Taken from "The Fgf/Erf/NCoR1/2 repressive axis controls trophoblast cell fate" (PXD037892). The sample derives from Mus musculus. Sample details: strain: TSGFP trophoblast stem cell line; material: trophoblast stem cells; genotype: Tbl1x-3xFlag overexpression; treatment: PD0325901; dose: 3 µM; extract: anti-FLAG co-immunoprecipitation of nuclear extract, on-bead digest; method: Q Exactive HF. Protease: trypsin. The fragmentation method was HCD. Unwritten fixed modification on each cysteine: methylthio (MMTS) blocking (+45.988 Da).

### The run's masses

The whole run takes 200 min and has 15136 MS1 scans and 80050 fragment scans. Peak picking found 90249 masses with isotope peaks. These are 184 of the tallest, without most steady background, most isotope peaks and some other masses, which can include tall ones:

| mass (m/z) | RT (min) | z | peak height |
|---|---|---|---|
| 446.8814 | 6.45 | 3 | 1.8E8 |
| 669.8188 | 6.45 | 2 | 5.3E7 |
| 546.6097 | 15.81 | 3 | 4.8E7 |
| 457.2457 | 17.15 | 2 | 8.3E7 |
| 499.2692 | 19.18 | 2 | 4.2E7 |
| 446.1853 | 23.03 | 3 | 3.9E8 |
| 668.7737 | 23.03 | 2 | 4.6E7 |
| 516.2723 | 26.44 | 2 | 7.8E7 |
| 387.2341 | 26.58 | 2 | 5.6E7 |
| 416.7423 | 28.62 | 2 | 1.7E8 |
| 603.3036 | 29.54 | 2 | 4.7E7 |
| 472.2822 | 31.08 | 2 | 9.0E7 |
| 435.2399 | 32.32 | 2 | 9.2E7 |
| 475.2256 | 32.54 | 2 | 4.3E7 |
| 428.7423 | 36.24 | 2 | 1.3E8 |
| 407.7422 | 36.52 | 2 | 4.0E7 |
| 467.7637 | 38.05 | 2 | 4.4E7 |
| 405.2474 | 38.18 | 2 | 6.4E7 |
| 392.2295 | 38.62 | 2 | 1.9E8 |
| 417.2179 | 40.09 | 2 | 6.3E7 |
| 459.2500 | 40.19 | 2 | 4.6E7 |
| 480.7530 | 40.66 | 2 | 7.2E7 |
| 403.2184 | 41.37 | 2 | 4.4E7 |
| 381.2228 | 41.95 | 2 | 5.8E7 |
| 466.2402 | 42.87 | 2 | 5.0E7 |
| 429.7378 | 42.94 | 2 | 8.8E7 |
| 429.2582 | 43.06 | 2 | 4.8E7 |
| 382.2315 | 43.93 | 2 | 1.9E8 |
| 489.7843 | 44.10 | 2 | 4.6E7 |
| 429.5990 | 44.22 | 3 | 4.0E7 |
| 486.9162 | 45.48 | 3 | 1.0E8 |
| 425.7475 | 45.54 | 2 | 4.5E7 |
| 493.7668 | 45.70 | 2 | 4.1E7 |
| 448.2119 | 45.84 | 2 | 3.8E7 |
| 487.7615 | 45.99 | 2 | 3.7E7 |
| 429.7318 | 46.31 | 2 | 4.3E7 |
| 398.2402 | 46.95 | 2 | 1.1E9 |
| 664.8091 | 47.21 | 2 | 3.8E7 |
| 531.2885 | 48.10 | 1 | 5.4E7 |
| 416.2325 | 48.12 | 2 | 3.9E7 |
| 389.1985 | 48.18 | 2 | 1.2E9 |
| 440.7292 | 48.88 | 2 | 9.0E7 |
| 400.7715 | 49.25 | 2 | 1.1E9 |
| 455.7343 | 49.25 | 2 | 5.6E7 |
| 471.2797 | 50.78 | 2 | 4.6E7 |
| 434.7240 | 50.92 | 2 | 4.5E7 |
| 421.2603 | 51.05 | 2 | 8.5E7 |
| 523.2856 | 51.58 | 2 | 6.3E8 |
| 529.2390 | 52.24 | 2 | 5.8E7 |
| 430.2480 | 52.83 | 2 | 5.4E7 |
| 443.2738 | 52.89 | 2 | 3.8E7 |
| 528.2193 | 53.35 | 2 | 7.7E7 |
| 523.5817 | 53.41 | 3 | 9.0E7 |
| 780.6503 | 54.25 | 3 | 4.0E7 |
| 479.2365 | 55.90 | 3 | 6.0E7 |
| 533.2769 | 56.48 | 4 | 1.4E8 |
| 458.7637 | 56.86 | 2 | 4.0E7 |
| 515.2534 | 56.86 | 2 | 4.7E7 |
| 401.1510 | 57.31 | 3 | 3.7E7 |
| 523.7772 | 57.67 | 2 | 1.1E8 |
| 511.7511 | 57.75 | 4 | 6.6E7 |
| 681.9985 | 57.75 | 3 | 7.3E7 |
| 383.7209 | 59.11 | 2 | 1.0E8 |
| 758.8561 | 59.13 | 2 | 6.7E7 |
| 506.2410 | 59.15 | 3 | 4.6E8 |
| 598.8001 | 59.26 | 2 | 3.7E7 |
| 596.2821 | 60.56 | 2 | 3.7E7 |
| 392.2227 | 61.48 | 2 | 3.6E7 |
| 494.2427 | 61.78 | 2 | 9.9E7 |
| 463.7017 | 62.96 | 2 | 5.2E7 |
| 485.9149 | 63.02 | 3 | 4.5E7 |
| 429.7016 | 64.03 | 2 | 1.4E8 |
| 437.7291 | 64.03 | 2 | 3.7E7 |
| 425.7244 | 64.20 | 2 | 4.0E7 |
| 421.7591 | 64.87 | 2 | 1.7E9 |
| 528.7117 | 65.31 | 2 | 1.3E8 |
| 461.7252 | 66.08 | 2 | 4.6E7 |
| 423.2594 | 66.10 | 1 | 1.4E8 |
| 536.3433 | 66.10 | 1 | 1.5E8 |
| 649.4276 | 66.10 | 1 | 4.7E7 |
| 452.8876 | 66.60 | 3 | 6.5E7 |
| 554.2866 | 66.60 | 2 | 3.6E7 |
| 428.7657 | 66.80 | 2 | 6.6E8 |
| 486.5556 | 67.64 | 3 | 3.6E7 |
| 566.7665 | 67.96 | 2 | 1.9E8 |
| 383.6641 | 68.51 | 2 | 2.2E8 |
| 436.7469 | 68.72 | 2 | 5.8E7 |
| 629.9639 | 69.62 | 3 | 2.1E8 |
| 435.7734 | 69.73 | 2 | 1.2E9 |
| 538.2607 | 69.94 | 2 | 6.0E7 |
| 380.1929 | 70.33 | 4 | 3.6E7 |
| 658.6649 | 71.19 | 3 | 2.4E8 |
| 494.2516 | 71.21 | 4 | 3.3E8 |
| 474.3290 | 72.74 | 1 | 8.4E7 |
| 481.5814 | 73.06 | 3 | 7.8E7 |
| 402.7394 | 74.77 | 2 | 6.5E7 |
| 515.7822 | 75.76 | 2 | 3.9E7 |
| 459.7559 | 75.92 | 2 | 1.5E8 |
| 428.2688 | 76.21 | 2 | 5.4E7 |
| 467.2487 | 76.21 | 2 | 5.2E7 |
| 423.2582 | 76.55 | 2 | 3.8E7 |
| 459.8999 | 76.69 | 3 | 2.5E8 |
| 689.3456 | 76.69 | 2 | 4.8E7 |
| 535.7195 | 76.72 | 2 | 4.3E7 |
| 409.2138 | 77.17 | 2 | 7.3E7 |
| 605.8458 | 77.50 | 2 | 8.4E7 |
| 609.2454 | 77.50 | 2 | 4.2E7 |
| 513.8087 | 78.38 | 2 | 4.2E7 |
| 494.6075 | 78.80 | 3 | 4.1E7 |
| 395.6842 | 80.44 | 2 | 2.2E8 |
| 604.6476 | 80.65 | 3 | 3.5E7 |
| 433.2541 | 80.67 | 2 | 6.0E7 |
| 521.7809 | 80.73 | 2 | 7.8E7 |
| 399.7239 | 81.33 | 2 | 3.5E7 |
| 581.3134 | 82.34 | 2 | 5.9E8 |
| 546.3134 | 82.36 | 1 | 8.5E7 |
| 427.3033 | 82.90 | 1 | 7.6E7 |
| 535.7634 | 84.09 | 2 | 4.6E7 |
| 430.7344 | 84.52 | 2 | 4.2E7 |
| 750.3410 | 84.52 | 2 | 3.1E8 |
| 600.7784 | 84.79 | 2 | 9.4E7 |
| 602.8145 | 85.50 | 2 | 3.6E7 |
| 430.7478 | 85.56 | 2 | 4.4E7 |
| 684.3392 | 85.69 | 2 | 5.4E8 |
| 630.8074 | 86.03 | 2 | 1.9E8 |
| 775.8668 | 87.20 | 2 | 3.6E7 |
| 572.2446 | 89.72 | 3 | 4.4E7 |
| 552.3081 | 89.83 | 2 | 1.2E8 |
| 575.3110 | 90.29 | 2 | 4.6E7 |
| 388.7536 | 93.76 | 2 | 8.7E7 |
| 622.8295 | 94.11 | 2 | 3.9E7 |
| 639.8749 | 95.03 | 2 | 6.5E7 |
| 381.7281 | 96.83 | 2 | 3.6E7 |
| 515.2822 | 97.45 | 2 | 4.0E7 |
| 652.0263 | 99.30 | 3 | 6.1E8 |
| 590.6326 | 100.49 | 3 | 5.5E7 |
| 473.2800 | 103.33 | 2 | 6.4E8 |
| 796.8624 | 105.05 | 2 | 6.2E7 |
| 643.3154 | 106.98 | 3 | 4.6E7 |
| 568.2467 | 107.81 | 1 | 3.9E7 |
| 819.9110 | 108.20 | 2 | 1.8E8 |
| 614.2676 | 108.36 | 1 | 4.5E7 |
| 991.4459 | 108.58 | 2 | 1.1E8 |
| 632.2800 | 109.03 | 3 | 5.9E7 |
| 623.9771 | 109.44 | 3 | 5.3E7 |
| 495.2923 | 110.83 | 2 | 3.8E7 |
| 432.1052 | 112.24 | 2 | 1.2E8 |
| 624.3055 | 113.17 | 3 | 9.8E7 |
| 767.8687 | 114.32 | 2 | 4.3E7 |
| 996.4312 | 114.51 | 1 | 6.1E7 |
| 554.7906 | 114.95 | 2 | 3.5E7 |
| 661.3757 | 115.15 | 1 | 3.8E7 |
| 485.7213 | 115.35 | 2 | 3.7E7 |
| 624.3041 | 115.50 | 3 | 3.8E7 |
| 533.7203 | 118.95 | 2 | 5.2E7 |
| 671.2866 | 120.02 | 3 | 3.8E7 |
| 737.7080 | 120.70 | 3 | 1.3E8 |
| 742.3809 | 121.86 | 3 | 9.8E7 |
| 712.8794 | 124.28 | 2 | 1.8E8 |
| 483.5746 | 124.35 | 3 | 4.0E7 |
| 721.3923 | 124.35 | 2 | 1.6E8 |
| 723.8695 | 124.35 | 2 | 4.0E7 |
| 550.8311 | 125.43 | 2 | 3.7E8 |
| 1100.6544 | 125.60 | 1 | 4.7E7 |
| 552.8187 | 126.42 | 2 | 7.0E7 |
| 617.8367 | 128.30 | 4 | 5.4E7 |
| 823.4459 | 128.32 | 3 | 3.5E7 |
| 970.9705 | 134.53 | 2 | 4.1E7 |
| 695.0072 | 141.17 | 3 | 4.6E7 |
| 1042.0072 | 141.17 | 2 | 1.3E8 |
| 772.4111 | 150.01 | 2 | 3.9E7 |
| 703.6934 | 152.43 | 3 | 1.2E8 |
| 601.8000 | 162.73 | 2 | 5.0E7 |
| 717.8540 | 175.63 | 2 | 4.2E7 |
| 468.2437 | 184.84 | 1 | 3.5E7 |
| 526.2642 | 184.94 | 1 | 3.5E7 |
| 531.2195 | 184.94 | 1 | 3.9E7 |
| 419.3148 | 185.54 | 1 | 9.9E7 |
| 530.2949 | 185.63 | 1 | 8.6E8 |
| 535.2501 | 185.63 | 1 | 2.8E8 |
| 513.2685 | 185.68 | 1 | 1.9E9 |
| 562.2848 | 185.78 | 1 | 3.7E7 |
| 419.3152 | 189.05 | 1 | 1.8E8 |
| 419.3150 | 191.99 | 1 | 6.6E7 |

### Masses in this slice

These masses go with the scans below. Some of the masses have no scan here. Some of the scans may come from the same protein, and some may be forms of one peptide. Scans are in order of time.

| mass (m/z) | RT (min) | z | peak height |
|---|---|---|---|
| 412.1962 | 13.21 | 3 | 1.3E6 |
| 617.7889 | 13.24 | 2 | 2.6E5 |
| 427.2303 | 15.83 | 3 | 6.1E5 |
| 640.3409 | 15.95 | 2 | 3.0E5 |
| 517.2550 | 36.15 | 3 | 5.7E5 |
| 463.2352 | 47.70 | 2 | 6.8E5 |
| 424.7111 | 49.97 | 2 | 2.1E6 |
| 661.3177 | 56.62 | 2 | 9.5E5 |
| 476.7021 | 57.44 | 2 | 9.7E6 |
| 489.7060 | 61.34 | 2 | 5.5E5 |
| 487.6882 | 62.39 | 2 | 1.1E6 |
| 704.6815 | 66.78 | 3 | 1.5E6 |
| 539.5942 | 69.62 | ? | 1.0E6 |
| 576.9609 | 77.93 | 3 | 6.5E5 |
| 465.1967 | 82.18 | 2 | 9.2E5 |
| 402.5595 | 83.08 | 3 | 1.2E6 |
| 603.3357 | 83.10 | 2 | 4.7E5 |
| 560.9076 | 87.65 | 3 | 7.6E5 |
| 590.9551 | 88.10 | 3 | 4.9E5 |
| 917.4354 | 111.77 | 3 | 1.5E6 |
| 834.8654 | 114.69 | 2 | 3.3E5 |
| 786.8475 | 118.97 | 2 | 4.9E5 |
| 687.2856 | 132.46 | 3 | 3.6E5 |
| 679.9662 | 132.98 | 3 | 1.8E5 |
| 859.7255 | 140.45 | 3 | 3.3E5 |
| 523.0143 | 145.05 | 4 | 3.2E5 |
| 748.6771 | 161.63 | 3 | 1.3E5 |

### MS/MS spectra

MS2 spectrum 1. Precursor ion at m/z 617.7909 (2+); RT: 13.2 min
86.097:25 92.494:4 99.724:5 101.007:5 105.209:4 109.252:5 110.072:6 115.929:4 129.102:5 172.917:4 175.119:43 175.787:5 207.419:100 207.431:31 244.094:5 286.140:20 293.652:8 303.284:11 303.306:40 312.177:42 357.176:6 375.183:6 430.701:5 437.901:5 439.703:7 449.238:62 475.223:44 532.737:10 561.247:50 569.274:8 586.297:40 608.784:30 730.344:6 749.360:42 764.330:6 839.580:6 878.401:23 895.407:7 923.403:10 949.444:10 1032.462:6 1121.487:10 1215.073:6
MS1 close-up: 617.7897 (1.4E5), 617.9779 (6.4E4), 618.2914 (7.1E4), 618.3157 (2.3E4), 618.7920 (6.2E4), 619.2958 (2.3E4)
Explained peaks: 175.119 -> y1 +R; 312.177 -> y2 +H; 449.238 -> y3 +H; 586.297 -> y4 +H; 749.360 -> y5 +Y; 375.183 -> y5++; 878.401 -> y6 +E; 439.703 -> y6++; 949.444 -> y7 +A; 475.223 -> y7++; 532.737 -> y8++ +D; 1121.487 -> y9 +G; 561.247 -> y9++; 286.140 -> b3 +LGD; 357.176 -> b4 +A; 923.403 -> b8; 569.274 -> y4-NH3; 430.701 -> y6-H2O++; 895.407 -> a8; 608.784 -> precursor-H2O++; 244.094 -> internal GDA; 86.097 -> Imm-L/I; 110.072 -> Imm-H
Proposed peptide: LGDAEYHHHR (confidence 0.99)

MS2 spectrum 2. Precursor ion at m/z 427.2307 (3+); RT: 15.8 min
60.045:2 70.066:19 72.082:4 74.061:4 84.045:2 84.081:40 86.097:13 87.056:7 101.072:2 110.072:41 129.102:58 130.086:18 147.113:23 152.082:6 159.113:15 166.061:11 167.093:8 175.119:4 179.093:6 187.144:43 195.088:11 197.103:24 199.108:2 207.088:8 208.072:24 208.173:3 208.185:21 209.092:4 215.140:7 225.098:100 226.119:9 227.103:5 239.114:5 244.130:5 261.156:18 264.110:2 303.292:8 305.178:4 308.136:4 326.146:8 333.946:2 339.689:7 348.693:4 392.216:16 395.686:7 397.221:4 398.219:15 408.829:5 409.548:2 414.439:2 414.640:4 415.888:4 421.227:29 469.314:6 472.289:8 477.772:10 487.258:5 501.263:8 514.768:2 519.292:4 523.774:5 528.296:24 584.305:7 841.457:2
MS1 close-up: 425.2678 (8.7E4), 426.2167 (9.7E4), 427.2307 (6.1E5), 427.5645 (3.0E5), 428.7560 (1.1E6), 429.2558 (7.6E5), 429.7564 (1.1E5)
Explained peaks: 147.113 -> y1 +K; 74.061 -> y1++; 261.156 -> y2 +N; 244.130 -> y4++ +PE; 584.305 -> y5 +P; 841.457 -> y7 +TR; 421.227 -> y7++; 477.772 -> y8++ +I; 528.296 -> y9++ +T; 398.219 -> y10+++ +H; 225.098 -> b2 +SH; 326.146 -> b3 +T; 348.693 -> b6++ +ITR; 397.221 -> b7++ +P; 129.102 -> y1-H2O; 130.086 -> y1-NH3; 519.292 -> y9-H2O++; 207.088 -> b2-H2O; 308.136 -> b3-H2O; 339.689 -> b6-H2O++; 501.263 -> b9-H2O++; 60.045 -> a1; 197.103 -> a2; 187.144 -> internal TI-CO; 199.108 -> internal PE-CO; 209.092 -> internal PE-H2O; 215.140 -> internal TI; 227.103 -> internal PE; 239.114 -> internal HT; 472.289 -> internal TITR; 70.066 -> Imm-P; 84.045 -> Imm-E-H2O; 84.081 -> Imm-K-NH3; 86.097 -> Imm-L/I; 87.056 -> Imm-N; 110.072 -> Imm-H
Proposed peptide: SHTITRPPENK (confidence 0.99)

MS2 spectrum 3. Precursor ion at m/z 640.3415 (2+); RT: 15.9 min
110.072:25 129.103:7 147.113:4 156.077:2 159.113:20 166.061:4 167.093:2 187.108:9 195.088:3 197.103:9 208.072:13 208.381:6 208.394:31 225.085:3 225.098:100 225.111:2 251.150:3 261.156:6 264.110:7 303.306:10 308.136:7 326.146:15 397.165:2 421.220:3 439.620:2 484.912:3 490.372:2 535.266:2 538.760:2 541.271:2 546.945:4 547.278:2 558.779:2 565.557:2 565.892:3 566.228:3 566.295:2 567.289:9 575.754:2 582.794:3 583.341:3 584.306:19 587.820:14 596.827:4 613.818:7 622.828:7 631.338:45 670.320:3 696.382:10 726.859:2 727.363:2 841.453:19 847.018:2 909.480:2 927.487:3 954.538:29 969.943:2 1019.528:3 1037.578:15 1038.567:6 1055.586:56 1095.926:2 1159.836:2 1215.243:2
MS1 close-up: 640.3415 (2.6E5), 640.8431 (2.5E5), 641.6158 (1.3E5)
The same neutral mass as scan 2, at another charge and at about the same time. Recurring here: scan 2's b2, b3, y1, y2, y5 and y7.
Explained peaks: 147.113 -> y1 +K; 261.156 -> y2 +N; 584.306 -> y5 +PPE; 841.453 -> y7 +TR; 954.538 -> y8 +I; 1055.586 -> y9 +T; 596.827 -> y10++ +H; 225.098 -> b2 +SH; 326.146 -> b3 +T; 696.382 -> b6 +ITR; 1019.528 -> b9 +PPE; 567.289 -> b10++ +N; 129.103 -> y1-H2O; 566.295 -> y5-H2O; 1037.578 -> y9-H2O; 1038.567 -> y9-NH3; 587.820 -> y10-H2O++; 308.136 -> b3-H2O; 421.220 -> b4-H2O; 558.779 -> b10-NH3++; 197.103 -> a2; 631.338 -> precursor-H2O++; 110.072 -> Imm-H
Proposed peptide: SHTITRPPENK (confidence 0.99)

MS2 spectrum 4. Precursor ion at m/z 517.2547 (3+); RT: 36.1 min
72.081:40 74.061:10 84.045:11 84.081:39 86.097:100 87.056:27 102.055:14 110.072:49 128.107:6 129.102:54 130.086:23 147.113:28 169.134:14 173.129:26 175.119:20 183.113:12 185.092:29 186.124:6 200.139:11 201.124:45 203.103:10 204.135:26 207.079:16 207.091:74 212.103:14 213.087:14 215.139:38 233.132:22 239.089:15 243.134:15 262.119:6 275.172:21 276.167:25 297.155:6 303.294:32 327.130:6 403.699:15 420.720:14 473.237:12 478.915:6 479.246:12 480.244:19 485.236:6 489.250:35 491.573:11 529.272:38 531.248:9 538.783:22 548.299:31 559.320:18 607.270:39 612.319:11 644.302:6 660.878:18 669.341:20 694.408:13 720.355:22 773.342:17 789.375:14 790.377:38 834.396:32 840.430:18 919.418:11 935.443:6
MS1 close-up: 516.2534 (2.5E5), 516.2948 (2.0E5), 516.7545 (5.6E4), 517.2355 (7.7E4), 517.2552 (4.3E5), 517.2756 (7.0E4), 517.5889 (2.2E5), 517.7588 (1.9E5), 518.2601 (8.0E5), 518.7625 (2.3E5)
Explained peaks: 147.113 -> y1 +K; 74.061 -> y1++; 204.135 -> y2 +G; 275.172 -> y3 +A; 559.320 -> y7; 840.430 -> y10 +SGH; 420.720 -> y10++; 489.250 -> y11++ +H; 538.783 -> y12++ +V; 612.319 -> y13++ +F; 669.341 -> y14++ +N; 478.915 -> y15+++ +P; 213.087 -> b2 +DP; 327.130 -> b3 +N; 129.102 -> y1-H2O; 130.086 -> y1-NH3; 186.124 -> y2-H2O; 480.244 -> y11-H2O++; 185.092 -> a2; 72.081 -> Imm-V; 84.081 -> Imm-K-NH3; 87.056 -> Imm-N; 110.072 -> Imm-H
Proposed peptide: DPNFVHSGHGGAVAGK (confidence 0.99)
Probably mixed in: VTNLSEDTR (2+, m/z 517.76): 175.119 -> y1; 201.124 -> b2; 276.167 -> y2; 607.270 -> y5; 720.355 -> y6; 834.396 -> y7; 935.443 -> y8

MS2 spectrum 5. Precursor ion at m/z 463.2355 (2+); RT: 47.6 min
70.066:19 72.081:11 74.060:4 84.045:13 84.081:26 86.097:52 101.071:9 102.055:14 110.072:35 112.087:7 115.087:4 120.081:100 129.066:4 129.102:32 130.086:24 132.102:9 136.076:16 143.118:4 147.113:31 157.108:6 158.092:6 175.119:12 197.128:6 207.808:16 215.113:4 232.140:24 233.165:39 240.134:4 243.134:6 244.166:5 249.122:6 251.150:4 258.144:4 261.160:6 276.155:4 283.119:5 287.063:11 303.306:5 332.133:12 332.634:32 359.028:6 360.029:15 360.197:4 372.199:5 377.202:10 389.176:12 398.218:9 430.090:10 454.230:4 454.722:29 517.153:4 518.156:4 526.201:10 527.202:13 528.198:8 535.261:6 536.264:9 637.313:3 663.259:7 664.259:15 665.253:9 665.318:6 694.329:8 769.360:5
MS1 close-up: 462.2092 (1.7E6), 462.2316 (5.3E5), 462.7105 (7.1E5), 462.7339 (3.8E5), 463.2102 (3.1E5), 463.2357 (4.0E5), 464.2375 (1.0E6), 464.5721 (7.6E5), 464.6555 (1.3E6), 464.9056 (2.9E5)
Explained peaks: 175.119 -> y1 +R; 232.140 -> y2 +G; 769.360 -> y6; 694.329 -> b5; 157.108 -> y1-H2O; 158.092 -> y1-NH3; 215.113 -> y2-NH3; 637.313 -> y5-H2O; 454.230 -> precursor-H2O++; 454.722 -> precursor-NH3++; 84.045 -> Imm-E-H2O; 102.055 -> Imm-E; 112.087 -> Imm-R-NH3; 120.081 -> Imm-F
Proposed peptide: RNFFEGR (confidence 0.85); alternatively anything else (confidence 0.15)
Probably mixed in: FLHCTEK (2+, m/z 462.21): 147.113 -> y1; 261.160 -> b2; 276.155 -> y2; 377.202 -> y3; 398.218 -> b3; 526.201 -> y4; 663.259 -> y5

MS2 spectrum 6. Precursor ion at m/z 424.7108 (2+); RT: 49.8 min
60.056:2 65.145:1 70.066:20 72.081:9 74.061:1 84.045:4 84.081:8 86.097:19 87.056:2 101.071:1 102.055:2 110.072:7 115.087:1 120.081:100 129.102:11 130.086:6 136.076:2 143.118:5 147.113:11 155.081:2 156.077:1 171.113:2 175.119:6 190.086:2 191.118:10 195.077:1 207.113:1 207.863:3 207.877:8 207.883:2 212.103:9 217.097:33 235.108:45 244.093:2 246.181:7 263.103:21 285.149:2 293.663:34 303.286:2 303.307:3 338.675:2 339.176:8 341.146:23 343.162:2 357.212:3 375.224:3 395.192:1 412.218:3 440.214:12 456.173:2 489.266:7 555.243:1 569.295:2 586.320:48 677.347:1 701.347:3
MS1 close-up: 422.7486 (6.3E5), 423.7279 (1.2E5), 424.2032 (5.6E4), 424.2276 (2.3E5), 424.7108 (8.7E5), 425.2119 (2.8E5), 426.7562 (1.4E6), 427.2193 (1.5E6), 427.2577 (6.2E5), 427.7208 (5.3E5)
Explained peaks: 147.113 -> y1 +K; 246.181 -> y2 +V; 375.224 -> y3 +E; 489.266 -> y4 +N; 586.320 -> y5 +P; 293.663 -> y5++; 701.347 -> y6 +D; 263.103 -> b2 +FD; 129.102 -> y1-H2O; 130.086 -> y1-NH3; 357.212 -> y3-H2O; 569.295 -> y5-NH3; 285.149 -> y5-NH3++; 235.108 -> a2; 212.103 -> internal PN; 244.093 -> internal NE; 341.146 -> internal PNE; 343.162 -> internal NEV; 440.214 -> internal PNEV; 456.173 -> internal DPNE; 70.066 -> Imm-P; 72.081 -> Imm-V; 84.045 -> Imm-E-H2O; 84.081 -> Imm-K-NH3; 87.056 -> Imm-N; 102.055 -> Imm-E; 120.081 -> Imm-F
Proposed peptide: FDPNEVK (confidence 0.99)

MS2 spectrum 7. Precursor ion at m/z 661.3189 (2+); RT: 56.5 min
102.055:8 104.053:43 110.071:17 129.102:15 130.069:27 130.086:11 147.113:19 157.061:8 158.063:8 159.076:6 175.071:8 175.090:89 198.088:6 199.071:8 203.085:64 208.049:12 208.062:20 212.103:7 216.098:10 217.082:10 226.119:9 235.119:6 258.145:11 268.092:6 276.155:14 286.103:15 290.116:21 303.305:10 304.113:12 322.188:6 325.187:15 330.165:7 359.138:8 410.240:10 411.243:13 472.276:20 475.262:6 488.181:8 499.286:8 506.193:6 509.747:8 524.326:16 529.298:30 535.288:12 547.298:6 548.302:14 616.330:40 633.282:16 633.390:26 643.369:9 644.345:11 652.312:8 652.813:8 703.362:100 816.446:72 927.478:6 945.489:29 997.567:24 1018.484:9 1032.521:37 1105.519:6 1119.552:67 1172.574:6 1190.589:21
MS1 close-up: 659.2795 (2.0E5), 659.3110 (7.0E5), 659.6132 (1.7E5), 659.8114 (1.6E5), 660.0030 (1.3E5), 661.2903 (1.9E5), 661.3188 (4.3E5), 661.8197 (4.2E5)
Explained peaks: 147.113 -> y1 +K; 276.155 -> y2 +E; 472.276 -> y4 +PV; 529.298 -> y5 +G; 616.330 -> y6 +S; 703.362 -> y7 +S; 816.446 -> y8 +L; 945.489 -> y9 +E; 1032.521 -> y10 +S; 1119.552 -> y11 +S; 1190.589 -> y12 +A; 203.085 -> b2 +MA; 290.116 -> b3 +S; 506.193 -> b5 +SE; 129.102 -> y1-H2O; 130.086 -> y1-NH3; 258.145 -> y2-H2O; 927.478 -> y9-H2O; 1172.574 -> y12-H2O; 359.138 -> b4-H2O; 488.181 -> b5-H2O; 175.090 -> a2; 652.312 -> precursor-H2O++; 157.061 -> internal SS-H2O; 159.076 -> internal AS; 175.071 -> internal SS; 199.071 -> internal SE-H2O; 217.082 -> internal SE; 286.103 -> internal SSE-H2O; 304.113 -> internal SSE; 330.165 -> internal SEL; 102.055 -> Imm-E; 104.053 -> Imm-M; 652.813 -> precursor-H2O++ isotope
Proposed peptide: MASSELSSGPVEK (confidence 0.99)

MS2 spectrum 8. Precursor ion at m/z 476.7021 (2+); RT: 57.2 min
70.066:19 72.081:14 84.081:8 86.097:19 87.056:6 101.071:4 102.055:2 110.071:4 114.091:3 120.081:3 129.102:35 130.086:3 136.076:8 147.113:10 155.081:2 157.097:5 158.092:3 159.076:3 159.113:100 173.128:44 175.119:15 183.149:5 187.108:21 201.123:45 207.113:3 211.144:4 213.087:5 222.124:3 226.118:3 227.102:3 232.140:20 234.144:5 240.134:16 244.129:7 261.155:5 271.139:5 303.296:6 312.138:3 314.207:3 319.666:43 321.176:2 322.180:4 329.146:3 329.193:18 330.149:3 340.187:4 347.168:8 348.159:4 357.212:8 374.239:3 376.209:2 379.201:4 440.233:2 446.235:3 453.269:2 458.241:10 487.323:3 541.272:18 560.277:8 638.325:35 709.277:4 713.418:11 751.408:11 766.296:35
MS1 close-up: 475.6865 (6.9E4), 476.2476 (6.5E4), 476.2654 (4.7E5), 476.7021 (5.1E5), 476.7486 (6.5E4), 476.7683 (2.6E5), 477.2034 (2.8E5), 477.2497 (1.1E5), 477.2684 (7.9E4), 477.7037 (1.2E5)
Explained peaks: 175.119 -> y1 +R; 232.140 -> y2 +G; 347.168 -> y3 +D; 446.235 -> y4 +V; 560.277 -> y5 +N; 709.277 -> y6 +C; 766.296 -> y7 +G; 187.108 -> b2 +SV; 244.129 -> b3 +G; 158.092 -> y1-NH3; 226.118 -> b3-H2O; 159.113 -> a2; 329.146 -> internal NVD; 72.081 -> Imm-V; 87.056 -> Imm-N
Proposed peptide: SVGCNVDGR (confidence 0.99)

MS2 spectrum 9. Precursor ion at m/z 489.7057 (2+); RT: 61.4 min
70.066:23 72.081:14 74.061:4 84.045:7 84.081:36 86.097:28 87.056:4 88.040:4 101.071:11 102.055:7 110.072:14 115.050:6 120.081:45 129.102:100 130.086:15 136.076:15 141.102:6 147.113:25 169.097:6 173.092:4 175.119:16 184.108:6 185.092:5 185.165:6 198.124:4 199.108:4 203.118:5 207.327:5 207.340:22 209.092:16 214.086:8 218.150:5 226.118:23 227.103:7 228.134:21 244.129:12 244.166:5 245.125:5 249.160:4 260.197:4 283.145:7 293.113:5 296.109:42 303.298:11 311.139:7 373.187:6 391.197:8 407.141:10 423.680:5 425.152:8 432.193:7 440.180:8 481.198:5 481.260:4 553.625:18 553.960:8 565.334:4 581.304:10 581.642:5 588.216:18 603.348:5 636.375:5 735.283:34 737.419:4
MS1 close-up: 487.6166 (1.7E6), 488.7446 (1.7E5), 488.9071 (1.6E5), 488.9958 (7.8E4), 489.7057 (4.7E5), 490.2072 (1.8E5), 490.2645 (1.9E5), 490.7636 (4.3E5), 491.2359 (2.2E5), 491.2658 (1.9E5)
Explained peaks: 147.113 -> y1 +K; 296.109 -> y2 +C; 425.152 -> y3 +E; 588.216 -> y4 +Y; 735.283 -> y5 +F; 432.193 -> y6++ +K; 244.129 -> b2 +DK; 391.197 -> b3 +F; 129.102 -> y1-H2O; 130.086 -> y1-NH3; 407.141 -> y3-H2O; 423.680 -> y6-NH3++; 226.118 -> b2-H2O; 227.103 -> b2-NH3; 373.187 -> b3-H2O; 88.040 -> a1; 481.198 -> precursor-NH3++; 440.180 -> internal FYE; 84.045 -> Imm-E-H2O; 84.081 -> Imm-K-NH3; 102.055 -> Imm-E; 120.081 -> Imm-F; 136.076 -> Imm-Y
Proposed peptide: DKFYECK (confidence 0.99)

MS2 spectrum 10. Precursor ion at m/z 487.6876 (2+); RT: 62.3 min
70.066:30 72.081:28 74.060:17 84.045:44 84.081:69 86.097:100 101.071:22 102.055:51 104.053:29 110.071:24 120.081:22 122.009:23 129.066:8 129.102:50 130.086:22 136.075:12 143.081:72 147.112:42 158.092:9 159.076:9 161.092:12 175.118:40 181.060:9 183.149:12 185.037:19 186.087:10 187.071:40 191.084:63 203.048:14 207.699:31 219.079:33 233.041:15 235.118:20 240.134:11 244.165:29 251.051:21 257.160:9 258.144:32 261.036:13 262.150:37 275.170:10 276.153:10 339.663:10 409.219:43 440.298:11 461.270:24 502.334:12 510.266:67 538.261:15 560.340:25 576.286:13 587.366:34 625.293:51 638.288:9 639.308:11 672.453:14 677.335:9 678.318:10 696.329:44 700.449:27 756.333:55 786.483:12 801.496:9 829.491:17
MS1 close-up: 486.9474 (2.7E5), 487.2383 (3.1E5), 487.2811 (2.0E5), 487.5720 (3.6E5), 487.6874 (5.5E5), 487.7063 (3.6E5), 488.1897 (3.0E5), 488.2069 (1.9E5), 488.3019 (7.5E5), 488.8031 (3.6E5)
Explained peaks: 175.118 -> y1 +R; 262.150 -> y2 +S; 409.219 -> y3 +F; 510.266 -> y4 +T; 639.308 -> y5 +E; 696.329 -> y6 +G; 158.092 -> y1-NH3; 678.318 -> y6-H2O; 339.663 -> y6-H2O++; 261.036 -> b2-H2O; 102.055 -> a1; 251.051 -> a2; 74.060 -> Imm-T; 84.045 -> Imm-E-H2O; 120.081 -> Imm-F
Proposed peptide: ECGETFSR (confidence 0.99)

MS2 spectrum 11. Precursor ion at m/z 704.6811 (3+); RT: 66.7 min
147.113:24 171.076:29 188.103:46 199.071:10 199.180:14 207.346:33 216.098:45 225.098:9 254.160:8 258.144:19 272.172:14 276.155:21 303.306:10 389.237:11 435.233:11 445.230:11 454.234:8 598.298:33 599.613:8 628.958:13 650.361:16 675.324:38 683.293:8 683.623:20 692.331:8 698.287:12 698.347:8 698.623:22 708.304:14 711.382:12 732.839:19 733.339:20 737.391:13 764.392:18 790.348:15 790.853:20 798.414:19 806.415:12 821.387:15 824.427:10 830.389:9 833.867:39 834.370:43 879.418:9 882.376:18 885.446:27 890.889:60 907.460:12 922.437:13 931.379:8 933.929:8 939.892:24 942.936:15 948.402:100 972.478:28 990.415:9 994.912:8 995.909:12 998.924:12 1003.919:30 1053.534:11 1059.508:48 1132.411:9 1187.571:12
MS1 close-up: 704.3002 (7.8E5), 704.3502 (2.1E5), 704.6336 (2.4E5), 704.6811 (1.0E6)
Explained peaks: 272.172 -> y2 +PR; 435.233 -> y3 +Y; 598.298 -> y4 +Y; 711.382 -> y5 +I; 798.414 -> y6 +S; 885.446 -> y7 +S; 972.478 -> y8 +S; 1059.508 -> y9 +S; 1187.571 -> y10 +Q; 254.160 -> b2 +PR; 650.361 -> b6; 737.391 -> b7 +S; 824.427 -> b8 +S; 1053.534 -> b10 +TQ; 806.415 -> b8-H2O; 907.460 -> b9-H2O; 454.234 -> b9-H2O++; 692.331 -> b14-H2O++
Proposed peptide: PRPVAESSTQSSSSIYYPR (confidence 0.99)

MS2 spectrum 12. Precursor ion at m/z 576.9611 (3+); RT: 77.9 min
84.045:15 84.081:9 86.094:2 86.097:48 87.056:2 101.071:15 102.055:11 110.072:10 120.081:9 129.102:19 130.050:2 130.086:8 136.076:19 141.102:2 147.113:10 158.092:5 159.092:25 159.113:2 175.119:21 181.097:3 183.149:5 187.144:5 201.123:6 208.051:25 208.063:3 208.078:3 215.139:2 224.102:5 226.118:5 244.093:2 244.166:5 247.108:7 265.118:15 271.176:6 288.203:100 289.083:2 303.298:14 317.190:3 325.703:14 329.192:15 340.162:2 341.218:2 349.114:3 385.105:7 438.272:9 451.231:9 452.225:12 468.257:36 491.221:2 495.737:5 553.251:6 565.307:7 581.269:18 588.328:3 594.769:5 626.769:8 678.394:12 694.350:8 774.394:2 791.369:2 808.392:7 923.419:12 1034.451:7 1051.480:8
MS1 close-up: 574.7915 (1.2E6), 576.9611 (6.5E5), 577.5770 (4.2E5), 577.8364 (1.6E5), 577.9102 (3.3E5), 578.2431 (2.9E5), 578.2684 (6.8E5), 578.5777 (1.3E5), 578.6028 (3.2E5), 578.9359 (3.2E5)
Explained peaks: 175.119 -> y1 +R; 452.225 -> y3 +NY; 581.269 -> y4 +E; 694.350 -> y5 +L; 808.392 -> y6 +N; 923.419 -> y7 +D; 1051.480 -> y8 +Q; 468.257 -> b4; 565.307 -> b5 +P; 678.394 -> b6 +I; 158.092 -> y1-NH3; 791.369 -> y6-NH3; 1034.451 -> y8-NH3; 451.231 -> b4-NH3; 226.118 -> b4-NH3++; 340.162 -> internal PQN; 84.045 -> Imm-E-H2O; 84.081 -> Imm-K-NH3; 86.097 -> Imm-L/I; 87.056 -> Imm-N; 101.071 -> Imm-Q; 102.055 -> Imm-E; 136.076 -> Imm-Y
Proposed peptide: KPQNPIQDNLENYR (confidence 0.99)

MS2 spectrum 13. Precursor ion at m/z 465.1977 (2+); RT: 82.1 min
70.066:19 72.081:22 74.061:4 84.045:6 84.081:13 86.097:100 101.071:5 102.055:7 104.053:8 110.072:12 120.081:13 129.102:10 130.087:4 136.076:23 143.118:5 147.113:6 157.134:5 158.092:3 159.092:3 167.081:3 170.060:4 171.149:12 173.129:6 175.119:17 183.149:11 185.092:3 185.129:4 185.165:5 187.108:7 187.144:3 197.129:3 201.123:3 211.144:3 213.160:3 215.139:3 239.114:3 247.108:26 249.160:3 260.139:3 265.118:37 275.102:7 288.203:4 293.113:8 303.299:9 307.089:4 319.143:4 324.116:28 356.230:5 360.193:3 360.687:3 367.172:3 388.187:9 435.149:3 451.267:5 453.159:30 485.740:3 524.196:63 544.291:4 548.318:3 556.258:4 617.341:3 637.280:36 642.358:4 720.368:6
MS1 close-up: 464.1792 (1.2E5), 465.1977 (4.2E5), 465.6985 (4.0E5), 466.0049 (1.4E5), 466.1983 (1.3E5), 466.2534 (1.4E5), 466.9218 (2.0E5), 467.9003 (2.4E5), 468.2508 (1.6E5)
Explained peaks: 175.119 -> y1 +R; 324.116 -> y2 +C; 453.159 -> y3 +E; 524.196 -> y4 +A; 637.280 -> y5 +L; 319.143 -> y5++; 293.113 -> b2 +EY; 158.092 -> y1-NH3; 307.089 -> y2-NH3; 435.149 -> y3-H2O; 275.102 -> b2-H2O; 388.187 -> b3-H2O; 102.055 -> a1; 265.118 -> a2; 157.134 -> internal LA-CO; 185.129 -> internal LA; 84.045 -> Imm-E-H2O; 86.097 -> Imm-L/I; 136.076 -> Imm-Y
Proposed peptide: EYLAECR (confidence 0.99)

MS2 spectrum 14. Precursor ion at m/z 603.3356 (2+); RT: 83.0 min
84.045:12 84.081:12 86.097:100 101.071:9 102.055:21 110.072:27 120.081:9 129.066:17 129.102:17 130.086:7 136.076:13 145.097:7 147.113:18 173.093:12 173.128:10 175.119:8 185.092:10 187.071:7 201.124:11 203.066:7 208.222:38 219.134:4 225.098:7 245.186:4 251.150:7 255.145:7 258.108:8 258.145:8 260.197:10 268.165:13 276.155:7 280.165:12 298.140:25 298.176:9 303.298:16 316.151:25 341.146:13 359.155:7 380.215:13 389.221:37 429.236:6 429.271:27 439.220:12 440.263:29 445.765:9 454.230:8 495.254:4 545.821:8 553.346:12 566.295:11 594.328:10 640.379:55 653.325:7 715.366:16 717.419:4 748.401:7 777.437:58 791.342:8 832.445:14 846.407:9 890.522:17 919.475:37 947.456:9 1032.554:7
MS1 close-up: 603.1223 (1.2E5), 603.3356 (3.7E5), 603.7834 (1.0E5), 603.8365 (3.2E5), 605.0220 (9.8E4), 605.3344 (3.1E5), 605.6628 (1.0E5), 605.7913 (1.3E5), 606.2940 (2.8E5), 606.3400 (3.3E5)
Explained peaks: 175.119 -> y1 +R; 440.263 -> y4 +PAP; 553.346 -> y5 +L; 640.379 -> y6 +S; 777.437 -> y7 +H; 389.221 -> y7++; 890.522 -> y8 +I; 445.765 -> y8++; 545.821 -> y10++ +SI; 203.066 -> b2 +DS; 316.151 -> b3 +I; 429.236 -> b4 +I; 566.295 -> b5 +H; 653.325 -> b6 +S; 255.145 -> y2-NH3; 380.215 -> y7-H2O++; 298.140 -> b3-H2O; 748.401 -> b7-H2O; 594.328 -> precursor-H2O++; 173.128 -> internal SI-CO; 201.124 -> internal SI; 225.098 -> internal HS; 251.150 -> internal IH; 280.165 -> internal SLP-H2O; 298.176 -> internal SLP; 86.097 -> Imm-L/I; 110.072 -> Imm-H
Proposed peptide: DSIIHSLPAPR (confidence 0.99)

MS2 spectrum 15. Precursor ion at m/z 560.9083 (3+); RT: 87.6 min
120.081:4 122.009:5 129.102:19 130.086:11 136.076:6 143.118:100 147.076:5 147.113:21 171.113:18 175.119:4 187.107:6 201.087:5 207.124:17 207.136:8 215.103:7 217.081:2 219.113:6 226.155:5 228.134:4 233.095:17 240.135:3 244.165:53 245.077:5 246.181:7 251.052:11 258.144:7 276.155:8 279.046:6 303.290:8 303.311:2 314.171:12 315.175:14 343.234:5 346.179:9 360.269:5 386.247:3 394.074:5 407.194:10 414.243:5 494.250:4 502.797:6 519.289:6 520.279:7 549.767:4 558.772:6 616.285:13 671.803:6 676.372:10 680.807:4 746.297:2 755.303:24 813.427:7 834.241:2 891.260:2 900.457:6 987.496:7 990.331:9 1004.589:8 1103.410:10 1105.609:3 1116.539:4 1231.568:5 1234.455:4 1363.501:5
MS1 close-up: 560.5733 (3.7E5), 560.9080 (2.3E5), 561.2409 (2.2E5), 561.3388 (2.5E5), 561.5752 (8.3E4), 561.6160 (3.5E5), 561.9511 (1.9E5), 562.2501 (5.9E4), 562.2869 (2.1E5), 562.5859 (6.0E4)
Explained peaks: 147.113 -> y1 +K; 276.155 -> y2 +E; 407.194 -> y3 +M; 520.279 -> y4 +I; 676.372 -> y6 +GV; 813.427 -> y7 +H; 900.457 -> y8 +S; 987.496 -> y9 +S; 494.250 -> y9++; 1116.539 -> y10 +E; 558.772 -> y10++; 1231.568 -> y11 +D; 616.285 -> y11++; 680.807 -> y12++ +E; 755.303 -> y13++ +C; 171.113 -> b2 +GI; 129.102 -> y1-H2O; 130.086 -> y1-NH3; 258.144 -> y2-H2O; 549.767 -> y10-H2O++; 671.803 -> y12-H2O++; 746.297 -> y13-H2O++; 143.118 -> a2; 217.081 -> internal ES; 245.077 -> internal ED; 251.052 -> internal CE-CO; 279.046 -> internal CE; 394.074 -> internal CED
Proposed peptide: GICEDESSHGVIMEK picked at isotope +1 (confidence 0.99)

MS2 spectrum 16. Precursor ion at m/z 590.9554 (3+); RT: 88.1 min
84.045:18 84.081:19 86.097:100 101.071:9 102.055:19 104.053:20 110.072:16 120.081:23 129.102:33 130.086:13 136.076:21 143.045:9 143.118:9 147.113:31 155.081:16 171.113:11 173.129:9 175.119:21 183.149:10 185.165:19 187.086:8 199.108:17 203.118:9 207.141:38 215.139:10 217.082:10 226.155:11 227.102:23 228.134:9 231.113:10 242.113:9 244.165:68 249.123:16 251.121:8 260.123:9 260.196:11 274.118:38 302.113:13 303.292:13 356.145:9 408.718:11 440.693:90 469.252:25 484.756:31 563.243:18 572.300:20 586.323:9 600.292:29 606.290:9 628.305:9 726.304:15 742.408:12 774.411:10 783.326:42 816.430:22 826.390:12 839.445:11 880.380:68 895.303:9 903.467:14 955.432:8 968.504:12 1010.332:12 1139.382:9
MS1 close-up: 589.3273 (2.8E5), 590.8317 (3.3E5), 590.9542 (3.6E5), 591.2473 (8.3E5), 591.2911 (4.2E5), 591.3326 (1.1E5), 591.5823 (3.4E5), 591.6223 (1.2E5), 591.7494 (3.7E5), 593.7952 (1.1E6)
Explained peaks: 147.113 -> y1 +K; 606.290 -> y5; 816.430 -> y7 +PL; 408.718 -> y7++; 469.252 -> b4; 600.292 -> b5 +M; 826.390 -> b7 +PE; 955.432 -> b8 +E; 129.102 -> y1-H2O; 130.086 -> y1-NH3; 572.300 -> a5; 356.145 -> internal PEE; 84.045 -> Imm-E-H2O; 84.081 -> Imm-K-NH3; 86.097 -> Imm-L/I; 101.071 -> Imm-Q; 102.055 -> Imm-E; 104.053 -> Imm-M
Proposed peptide: RSPQMPEEPLDMNVK (confidence 0.90)

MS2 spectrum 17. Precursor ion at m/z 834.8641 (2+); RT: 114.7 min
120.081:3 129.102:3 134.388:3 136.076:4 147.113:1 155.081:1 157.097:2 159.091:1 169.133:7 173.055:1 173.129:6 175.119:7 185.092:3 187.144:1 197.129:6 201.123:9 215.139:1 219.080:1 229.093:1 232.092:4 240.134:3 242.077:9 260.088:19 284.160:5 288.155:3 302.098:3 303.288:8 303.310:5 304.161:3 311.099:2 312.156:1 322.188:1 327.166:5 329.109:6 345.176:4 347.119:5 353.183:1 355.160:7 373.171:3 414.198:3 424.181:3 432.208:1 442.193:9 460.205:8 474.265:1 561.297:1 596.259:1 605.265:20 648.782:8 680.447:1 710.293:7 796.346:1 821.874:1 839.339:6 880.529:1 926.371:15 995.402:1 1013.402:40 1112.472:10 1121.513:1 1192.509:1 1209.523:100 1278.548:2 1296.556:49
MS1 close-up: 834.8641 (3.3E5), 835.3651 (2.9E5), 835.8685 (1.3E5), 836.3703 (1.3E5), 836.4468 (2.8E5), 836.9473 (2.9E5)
Explained peaks: 175.119 -> y1 +R; 304.161 -> y2 +E; 474.265 -> y4 +AV; 561.297 -> y5 +S; 710.293 -> y6 +C; 839.339 -> y7 +E; 926.371 -> y8 +S; 1013.402 -> y9 +S; 1112.472 -> y10 +V; 1209.523 -> y11 +P; 605.265 -> y11++; 1296.556 -> y12 +S; 648.782 -> y12++; 173.055 -> b2 +DG; 260.088 -> b3 +S; 373.171 -> b4 +I; 460.205 -> b5 +S; 596.259 -> y11-H2O++; 1278.548 -> y12-H2O; 242.077 -> b3-H2O; 355.160 -> b4-H2O; 442.193 -> b5-H2O; 232.092 -> a3; 345.176 -> a4; 432.208 -> a5; 157.097 -> internal SP-CO; 169.133 -> internal PV-CO; 173.129 -> internal SI-CO; 185.092 -> internal SP; 197.129 -> internal PV; 201.123 -> internal SI; 284.160 -> internal SPV; 288.155 -> internal SIS
Proposed peptide: DGSISPVSSECSAVER (confidence 0.99)

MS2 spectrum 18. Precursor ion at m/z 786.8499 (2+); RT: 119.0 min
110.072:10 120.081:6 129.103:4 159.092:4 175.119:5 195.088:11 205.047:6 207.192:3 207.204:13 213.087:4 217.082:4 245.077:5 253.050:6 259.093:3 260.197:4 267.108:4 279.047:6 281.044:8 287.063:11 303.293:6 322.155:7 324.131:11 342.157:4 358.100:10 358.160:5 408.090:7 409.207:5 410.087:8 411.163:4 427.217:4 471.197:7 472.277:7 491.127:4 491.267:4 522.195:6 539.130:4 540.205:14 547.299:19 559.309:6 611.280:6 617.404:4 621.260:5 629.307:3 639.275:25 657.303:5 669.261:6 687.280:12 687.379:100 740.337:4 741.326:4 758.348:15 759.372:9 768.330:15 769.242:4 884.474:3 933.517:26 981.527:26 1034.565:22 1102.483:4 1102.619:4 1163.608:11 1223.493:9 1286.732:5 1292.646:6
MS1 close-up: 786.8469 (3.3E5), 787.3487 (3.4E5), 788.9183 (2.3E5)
Explained peaks: 175.119 -> y1 +R; 687.379 -> y6; 933.517 -> y8 +FV; 1034.565 -> y9 +T; 1163.608 -> y10 +E; 1292.646 -> y11 +E; 281.044 -> b2 +MC; 410.087 -> b3 +E; 539.130 -> b4 +E; 769.242 -> b6-H2O; 253.050 -> a2; 408.090 -> internal CEE; 120.081 -> Imm-F
Proposed peptide: MCEETFVPSQSLR (confidence 0.99)

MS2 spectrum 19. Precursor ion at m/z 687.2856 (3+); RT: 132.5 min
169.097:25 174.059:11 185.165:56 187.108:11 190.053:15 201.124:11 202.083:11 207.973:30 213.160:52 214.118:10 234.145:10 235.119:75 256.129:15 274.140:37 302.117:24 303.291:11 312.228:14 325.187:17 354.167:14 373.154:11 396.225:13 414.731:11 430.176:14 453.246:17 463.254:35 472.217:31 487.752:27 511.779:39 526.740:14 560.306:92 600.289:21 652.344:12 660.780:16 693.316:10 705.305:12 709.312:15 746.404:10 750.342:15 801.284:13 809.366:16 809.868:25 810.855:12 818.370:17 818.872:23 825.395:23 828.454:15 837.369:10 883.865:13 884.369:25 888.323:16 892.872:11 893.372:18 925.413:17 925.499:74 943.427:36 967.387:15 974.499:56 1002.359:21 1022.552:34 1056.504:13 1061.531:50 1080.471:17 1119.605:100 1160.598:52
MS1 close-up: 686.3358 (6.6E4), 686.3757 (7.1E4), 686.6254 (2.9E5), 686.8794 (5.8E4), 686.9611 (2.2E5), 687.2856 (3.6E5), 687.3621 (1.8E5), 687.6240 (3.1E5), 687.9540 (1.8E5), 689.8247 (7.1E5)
Explained peaks: 274.140 -> y3 +PAS; 235.119 -> b2 +HP; 600.289 -> b5 +HDI; 967.387 -> b8 +ID(al)D; 1080.471 -> b9 +I; 705.305 -> b13++; 256.129 -> y3-H2O; 354.167 -> b3-H2O; 660.780 -> b12-H2O++; 810.855 -> b15-NH3++
Proposed peptide: HPHDIIDDINSGAVECPAS, carrying an aluminium ion in place of three protons (+23.958 Da) at an undetermined site (confidence 0.40); alternatively anything else (confidence 0.60)

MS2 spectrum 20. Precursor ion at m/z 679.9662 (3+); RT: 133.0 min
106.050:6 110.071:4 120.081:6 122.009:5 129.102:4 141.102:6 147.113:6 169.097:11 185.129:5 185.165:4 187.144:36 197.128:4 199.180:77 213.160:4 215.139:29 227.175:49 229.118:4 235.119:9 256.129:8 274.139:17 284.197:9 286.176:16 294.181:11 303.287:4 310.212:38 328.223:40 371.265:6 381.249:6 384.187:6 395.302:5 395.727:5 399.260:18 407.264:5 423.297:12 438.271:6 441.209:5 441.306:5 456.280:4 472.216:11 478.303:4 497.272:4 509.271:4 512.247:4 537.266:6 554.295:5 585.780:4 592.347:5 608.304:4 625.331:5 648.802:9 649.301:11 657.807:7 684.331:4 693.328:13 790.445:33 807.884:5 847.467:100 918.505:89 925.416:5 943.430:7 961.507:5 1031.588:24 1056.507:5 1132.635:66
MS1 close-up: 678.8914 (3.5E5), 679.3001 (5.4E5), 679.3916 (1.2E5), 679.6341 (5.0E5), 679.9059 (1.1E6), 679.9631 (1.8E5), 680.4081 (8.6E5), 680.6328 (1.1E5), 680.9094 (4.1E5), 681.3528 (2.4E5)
Explained peaks: 106.050 -> y1 +S; 235.119 -> b2 +HP; 943.430 -> b8; 472.216 -> b8++; 1056.507 -> b9 +I; 585.780 -> b10++ +N; 925.416 -> b8-H2O; 110.071 -> Imm-H
Proposed peptide: HPHDIIDDINSWCSGVPS (confidence 0.90)

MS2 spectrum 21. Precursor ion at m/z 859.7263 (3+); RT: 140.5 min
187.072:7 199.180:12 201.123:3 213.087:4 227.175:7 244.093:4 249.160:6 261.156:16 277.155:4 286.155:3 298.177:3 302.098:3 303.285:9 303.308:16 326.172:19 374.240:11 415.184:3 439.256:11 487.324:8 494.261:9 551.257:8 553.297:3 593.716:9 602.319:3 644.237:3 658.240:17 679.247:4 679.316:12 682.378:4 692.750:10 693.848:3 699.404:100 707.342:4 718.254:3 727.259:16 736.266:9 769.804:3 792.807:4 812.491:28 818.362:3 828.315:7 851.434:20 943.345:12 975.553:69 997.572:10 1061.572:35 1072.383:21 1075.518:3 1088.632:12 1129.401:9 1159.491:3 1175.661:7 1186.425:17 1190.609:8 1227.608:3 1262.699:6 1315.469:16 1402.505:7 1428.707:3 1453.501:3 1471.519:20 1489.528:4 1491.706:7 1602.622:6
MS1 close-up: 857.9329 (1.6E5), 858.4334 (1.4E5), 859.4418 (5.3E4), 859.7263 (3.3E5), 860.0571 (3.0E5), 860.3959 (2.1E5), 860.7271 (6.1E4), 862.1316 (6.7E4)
Explained peaks: 261.156 -> y2 +NK; 374.240 -> y3 +I; 487.324 -> y4 +I; 699.404 -> y6 +PD; 812.491 -> y7 +I; 975.553 -> y8 +Y; 1088.632 -> y9 +I; 1175.661 -> y10 +S; 1262.699 -> y11 +S; 551.257 -> b5; 679.316 -> b6 +Q; 828.315 -> b7 +C; 943.345 -> b8 +D; 1072.383 -> b9 +E; 1129.401 -> b10 +G; 1186.425 -> b11 +G; 593.716 -> b11++; 1315.469 -> b12 +E; 658.240 -> b12++; 1402.505 -> b13 +S; 1489.528 -> b14 +S; 1602.622 -> b15 +I; 682.378 -> y6-NH3; 692.750 -> b13-H2O++; 1471.519 -> b14-H2O; 736.266 -> b14-H2O++; 792.807 -> b15-H2O++; 187.072 -> internal EG; 199.180 -> internal II-CO; 201.123 -> internal SI; 213.087 -> internal PD; 227.175 -> internal II; 244.093 -> internal EGG; 249.160 -> internal IY-CO; 277.155 -> internal IY; 302.098 -> internal DEG; 326.172 -> internal IPD; 439.256 -> internal IPDI; 553.297 -> internal PDIIN
Proposed peptide: ANDHIQCDEGGESSIYIPDIINK (confidence 0.99)

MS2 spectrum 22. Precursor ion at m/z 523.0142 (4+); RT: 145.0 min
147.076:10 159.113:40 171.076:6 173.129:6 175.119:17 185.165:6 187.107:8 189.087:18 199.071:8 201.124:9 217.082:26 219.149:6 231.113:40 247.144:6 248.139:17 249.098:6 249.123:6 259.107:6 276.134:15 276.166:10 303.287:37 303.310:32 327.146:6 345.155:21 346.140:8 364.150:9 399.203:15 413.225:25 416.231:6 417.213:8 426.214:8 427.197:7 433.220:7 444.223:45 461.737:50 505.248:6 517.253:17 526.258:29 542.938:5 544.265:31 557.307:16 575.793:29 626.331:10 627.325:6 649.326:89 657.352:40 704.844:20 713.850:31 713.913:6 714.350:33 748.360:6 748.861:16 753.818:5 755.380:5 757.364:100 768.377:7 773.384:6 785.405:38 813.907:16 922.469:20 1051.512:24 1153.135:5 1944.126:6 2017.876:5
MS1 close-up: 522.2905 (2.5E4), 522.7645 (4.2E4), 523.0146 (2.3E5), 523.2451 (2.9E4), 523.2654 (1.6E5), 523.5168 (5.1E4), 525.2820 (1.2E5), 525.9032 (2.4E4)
Explained peaks: 175.119 -> y1 +R; 276.166 -> y2 +T; 413.225 -> y3 +H; 544.265 -> y4 +M; 657.352 -> y5 +I; 785.405 -> y6 +Q; 922.469 -> y7 +H; 461.737 -> y7++; 1051.512 -> y8 +E; 526.258 -> y8++; 575.793 -> y9++ +V; 649.326 -> y10++ +F; 433.220 -> y10+++; 713.850 -> y11++ +E; 757.364 -> y12++ +S; 505.248 -> y12+++; 813.907 -> y13++ +I; 542.938 -> y13+++; 276.134 -> b2 +QF; 768.377 -> y6-NH3; 517.253 -> y8-H2O++; 704.844 -> y11-H2O++; 748.360 -> y12-H2O++; 259.107 -> b2-NH3; 345.155 -> b3-H2O; 346.140 -> b3-NH3; 444.223 -> b4-H2O; 557.307 -> b5-H2O; 773.384 -> b7-H2O; 248.139 -> a2; 159.113 -> internal SV-CO; 173.129 -> internal IS-CO; 187.107 -> internal SV; 189.087 -> internal SE-CO; 199.071 -> internal SE-H2O; 201.124 -> internal IS; 217.082 -> internal SE; 219.149 -> internal FV-CO; 247.144 -> internal FV; 364.150 -> internal SEF; 714.350 -> y11++ isotope; 748.861 -> y12-H2O++ isotope
Proposed peptide: QFSVISEFVEHQIMHTR picked at isotope +1 (confidence 0.99)

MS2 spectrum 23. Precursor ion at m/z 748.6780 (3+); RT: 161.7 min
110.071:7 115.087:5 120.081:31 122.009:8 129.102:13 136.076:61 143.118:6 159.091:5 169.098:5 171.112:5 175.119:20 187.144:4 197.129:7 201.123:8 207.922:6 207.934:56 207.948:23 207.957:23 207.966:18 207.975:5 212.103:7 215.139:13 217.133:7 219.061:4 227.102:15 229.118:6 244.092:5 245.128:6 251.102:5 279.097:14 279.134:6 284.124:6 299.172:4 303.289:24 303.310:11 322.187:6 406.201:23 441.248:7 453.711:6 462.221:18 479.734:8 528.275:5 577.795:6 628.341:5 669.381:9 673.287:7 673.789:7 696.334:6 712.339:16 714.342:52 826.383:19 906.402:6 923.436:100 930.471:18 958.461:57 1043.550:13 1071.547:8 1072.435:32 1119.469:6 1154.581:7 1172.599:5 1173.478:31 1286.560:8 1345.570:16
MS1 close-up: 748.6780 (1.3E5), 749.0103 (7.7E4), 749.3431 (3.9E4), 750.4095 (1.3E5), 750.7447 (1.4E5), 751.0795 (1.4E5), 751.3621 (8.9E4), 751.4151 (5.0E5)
Explained peaks: 175.119 -> y1 +R; 322.187 -> y2 +F; 712.339 -> y5 +FNE; 826.383 -> y6 +N; 923.436 -> y7 +P; 462.221 -> y7++; 1072.435 -> y8 +C; 1173.478 -> y9 +T; 1286.560 -> y10 +L; 528.275 -> b4; 714.342 -> b6 +GE; 406.201 -> b7++ +P; 958.461 -> b8 +F; 479.734 -> b8++; 1071.547 -> b9 +L; 1172.599 -> b10 +T; 906.402 -> y7-NH3; 453.711 -> y7-NH3++; 696.334 -> b6-H2O; 1154.581 -> b10-H2O; 577.795 -> b10-H2O++; 930.471 -> a8; 1043.550 -> a9; 143.118 -> internal LG-CO; 171.112 -> internal LG; 187.144 -> internal LT-CO; 197.129 -> internal LT-H2O; 212.103 -> internal PN; 215.139 -> internal LT; 217.133 -> internal PF-CO; 227.102 -> internal EP; 244.092 -> internal NE; 245.128 -> internal PF; 284.124 -> internal GEP; 120.081 -> Imm-F
Proposed peptide: ERELGEPFLTCPNFNEFR (confidence 0.99)

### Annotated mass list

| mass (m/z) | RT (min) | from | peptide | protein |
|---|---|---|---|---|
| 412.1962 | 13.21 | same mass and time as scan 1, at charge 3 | LGDAEYHHHR | Jade3 |
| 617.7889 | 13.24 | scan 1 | LGDAEYHHHR | Jade3 |
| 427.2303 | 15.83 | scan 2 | SHTITRPPENK | Peg3 |
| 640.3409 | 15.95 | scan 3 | SHTITRPPENK | Peg3 |
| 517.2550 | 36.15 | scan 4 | DPNFVHSGHGGAVAGK | Ino80c |
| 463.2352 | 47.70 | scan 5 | RNFFEGR | Peg3 |
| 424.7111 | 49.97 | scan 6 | FDPNEVK | Rpl12 |
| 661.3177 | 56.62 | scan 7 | MASSELSSGPVEK | Ino80c |
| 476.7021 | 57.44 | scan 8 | SVGCNVDGR | Rpl12 |
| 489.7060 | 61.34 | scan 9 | DKFYECK | Peg3 |
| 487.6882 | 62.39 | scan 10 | ECGETFSR | Peg3 |
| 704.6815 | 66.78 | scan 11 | PRPVAESSTQSSSSIYYPR | Peg3 |
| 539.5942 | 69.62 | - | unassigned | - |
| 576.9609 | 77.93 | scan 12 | KPQNPIQDNLENYR | Peg3 |
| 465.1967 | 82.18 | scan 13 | EYLAECR | Peg3 |
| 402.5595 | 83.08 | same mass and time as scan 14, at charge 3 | DSIIHSLPAPR | Peg3 |
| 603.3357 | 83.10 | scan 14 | DSIIHSLPAPR | Peg3 |
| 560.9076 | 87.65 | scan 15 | GICEDESSHGVIMEK picked at isotope +1 | Peg3 |
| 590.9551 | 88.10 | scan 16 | RSPQMPEEPLDMNVK | Jade3 |
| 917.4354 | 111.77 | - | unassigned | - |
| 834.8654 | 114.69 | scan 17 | DGSISPVSSECSAVER | Zbtb44 |
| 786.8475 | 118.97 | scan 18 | MCEETFVPSQSLR | Peg3 |
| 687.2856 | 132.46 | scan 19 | HPHDIIDDINSGAVECPAS, carrying an aluminium ion in place of three protons (+23.958 Da) at an undetermined site (only a guess) | Rpl12, if the peptide is right |
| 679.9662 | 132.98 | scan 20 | HPHDIIDDINSWCSGVPS | a variant or close relative of Rpl12 |
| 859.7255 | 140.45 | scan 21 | ANDHIQCDEGGESSIYIPDIINK | Peg3 |
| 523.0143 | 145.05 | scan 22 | QFSVISEFVEHQIMHTR picked at isotope +1 | Peg3 |
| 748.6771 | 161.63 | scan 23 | ERELGEPFLTCPNFNEFR | Peg3 |

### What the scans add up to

- Scans 1 and 16: 2 peptides of Protein Jade-3 (Jade3, Q6IE82). These scans cover residues 372-381 and 577-591 of its 823 residues.
- Scans 2, 3, 5, 9, 10, 11, 12, 13, 14, 15, 18, 21, 22 and 23: 13 peptides of Paternally-expressed gene 3 protein (Peg3, Q3URU2). These scans cover residues 114-127, 179-193, 333-349, 382-389, 403-409, 433-439, 494-511, 554-566, 602-608, 620-630, 685-703, 718-728 and 735-757 of its 1571 residues.
- Scans 4 and 7: 2 peptides of INO80 complex subunit C (Ino80c, Q8BHA0). These scans cover residues 63-75 and 84-99 of its 191 residues.
- Scans 6, 8 and 20: 3 peptides of Large ribosomal subunit protein uL11 (Rpl12, P35979) or of its close relatives. Scan 19 may belong here too.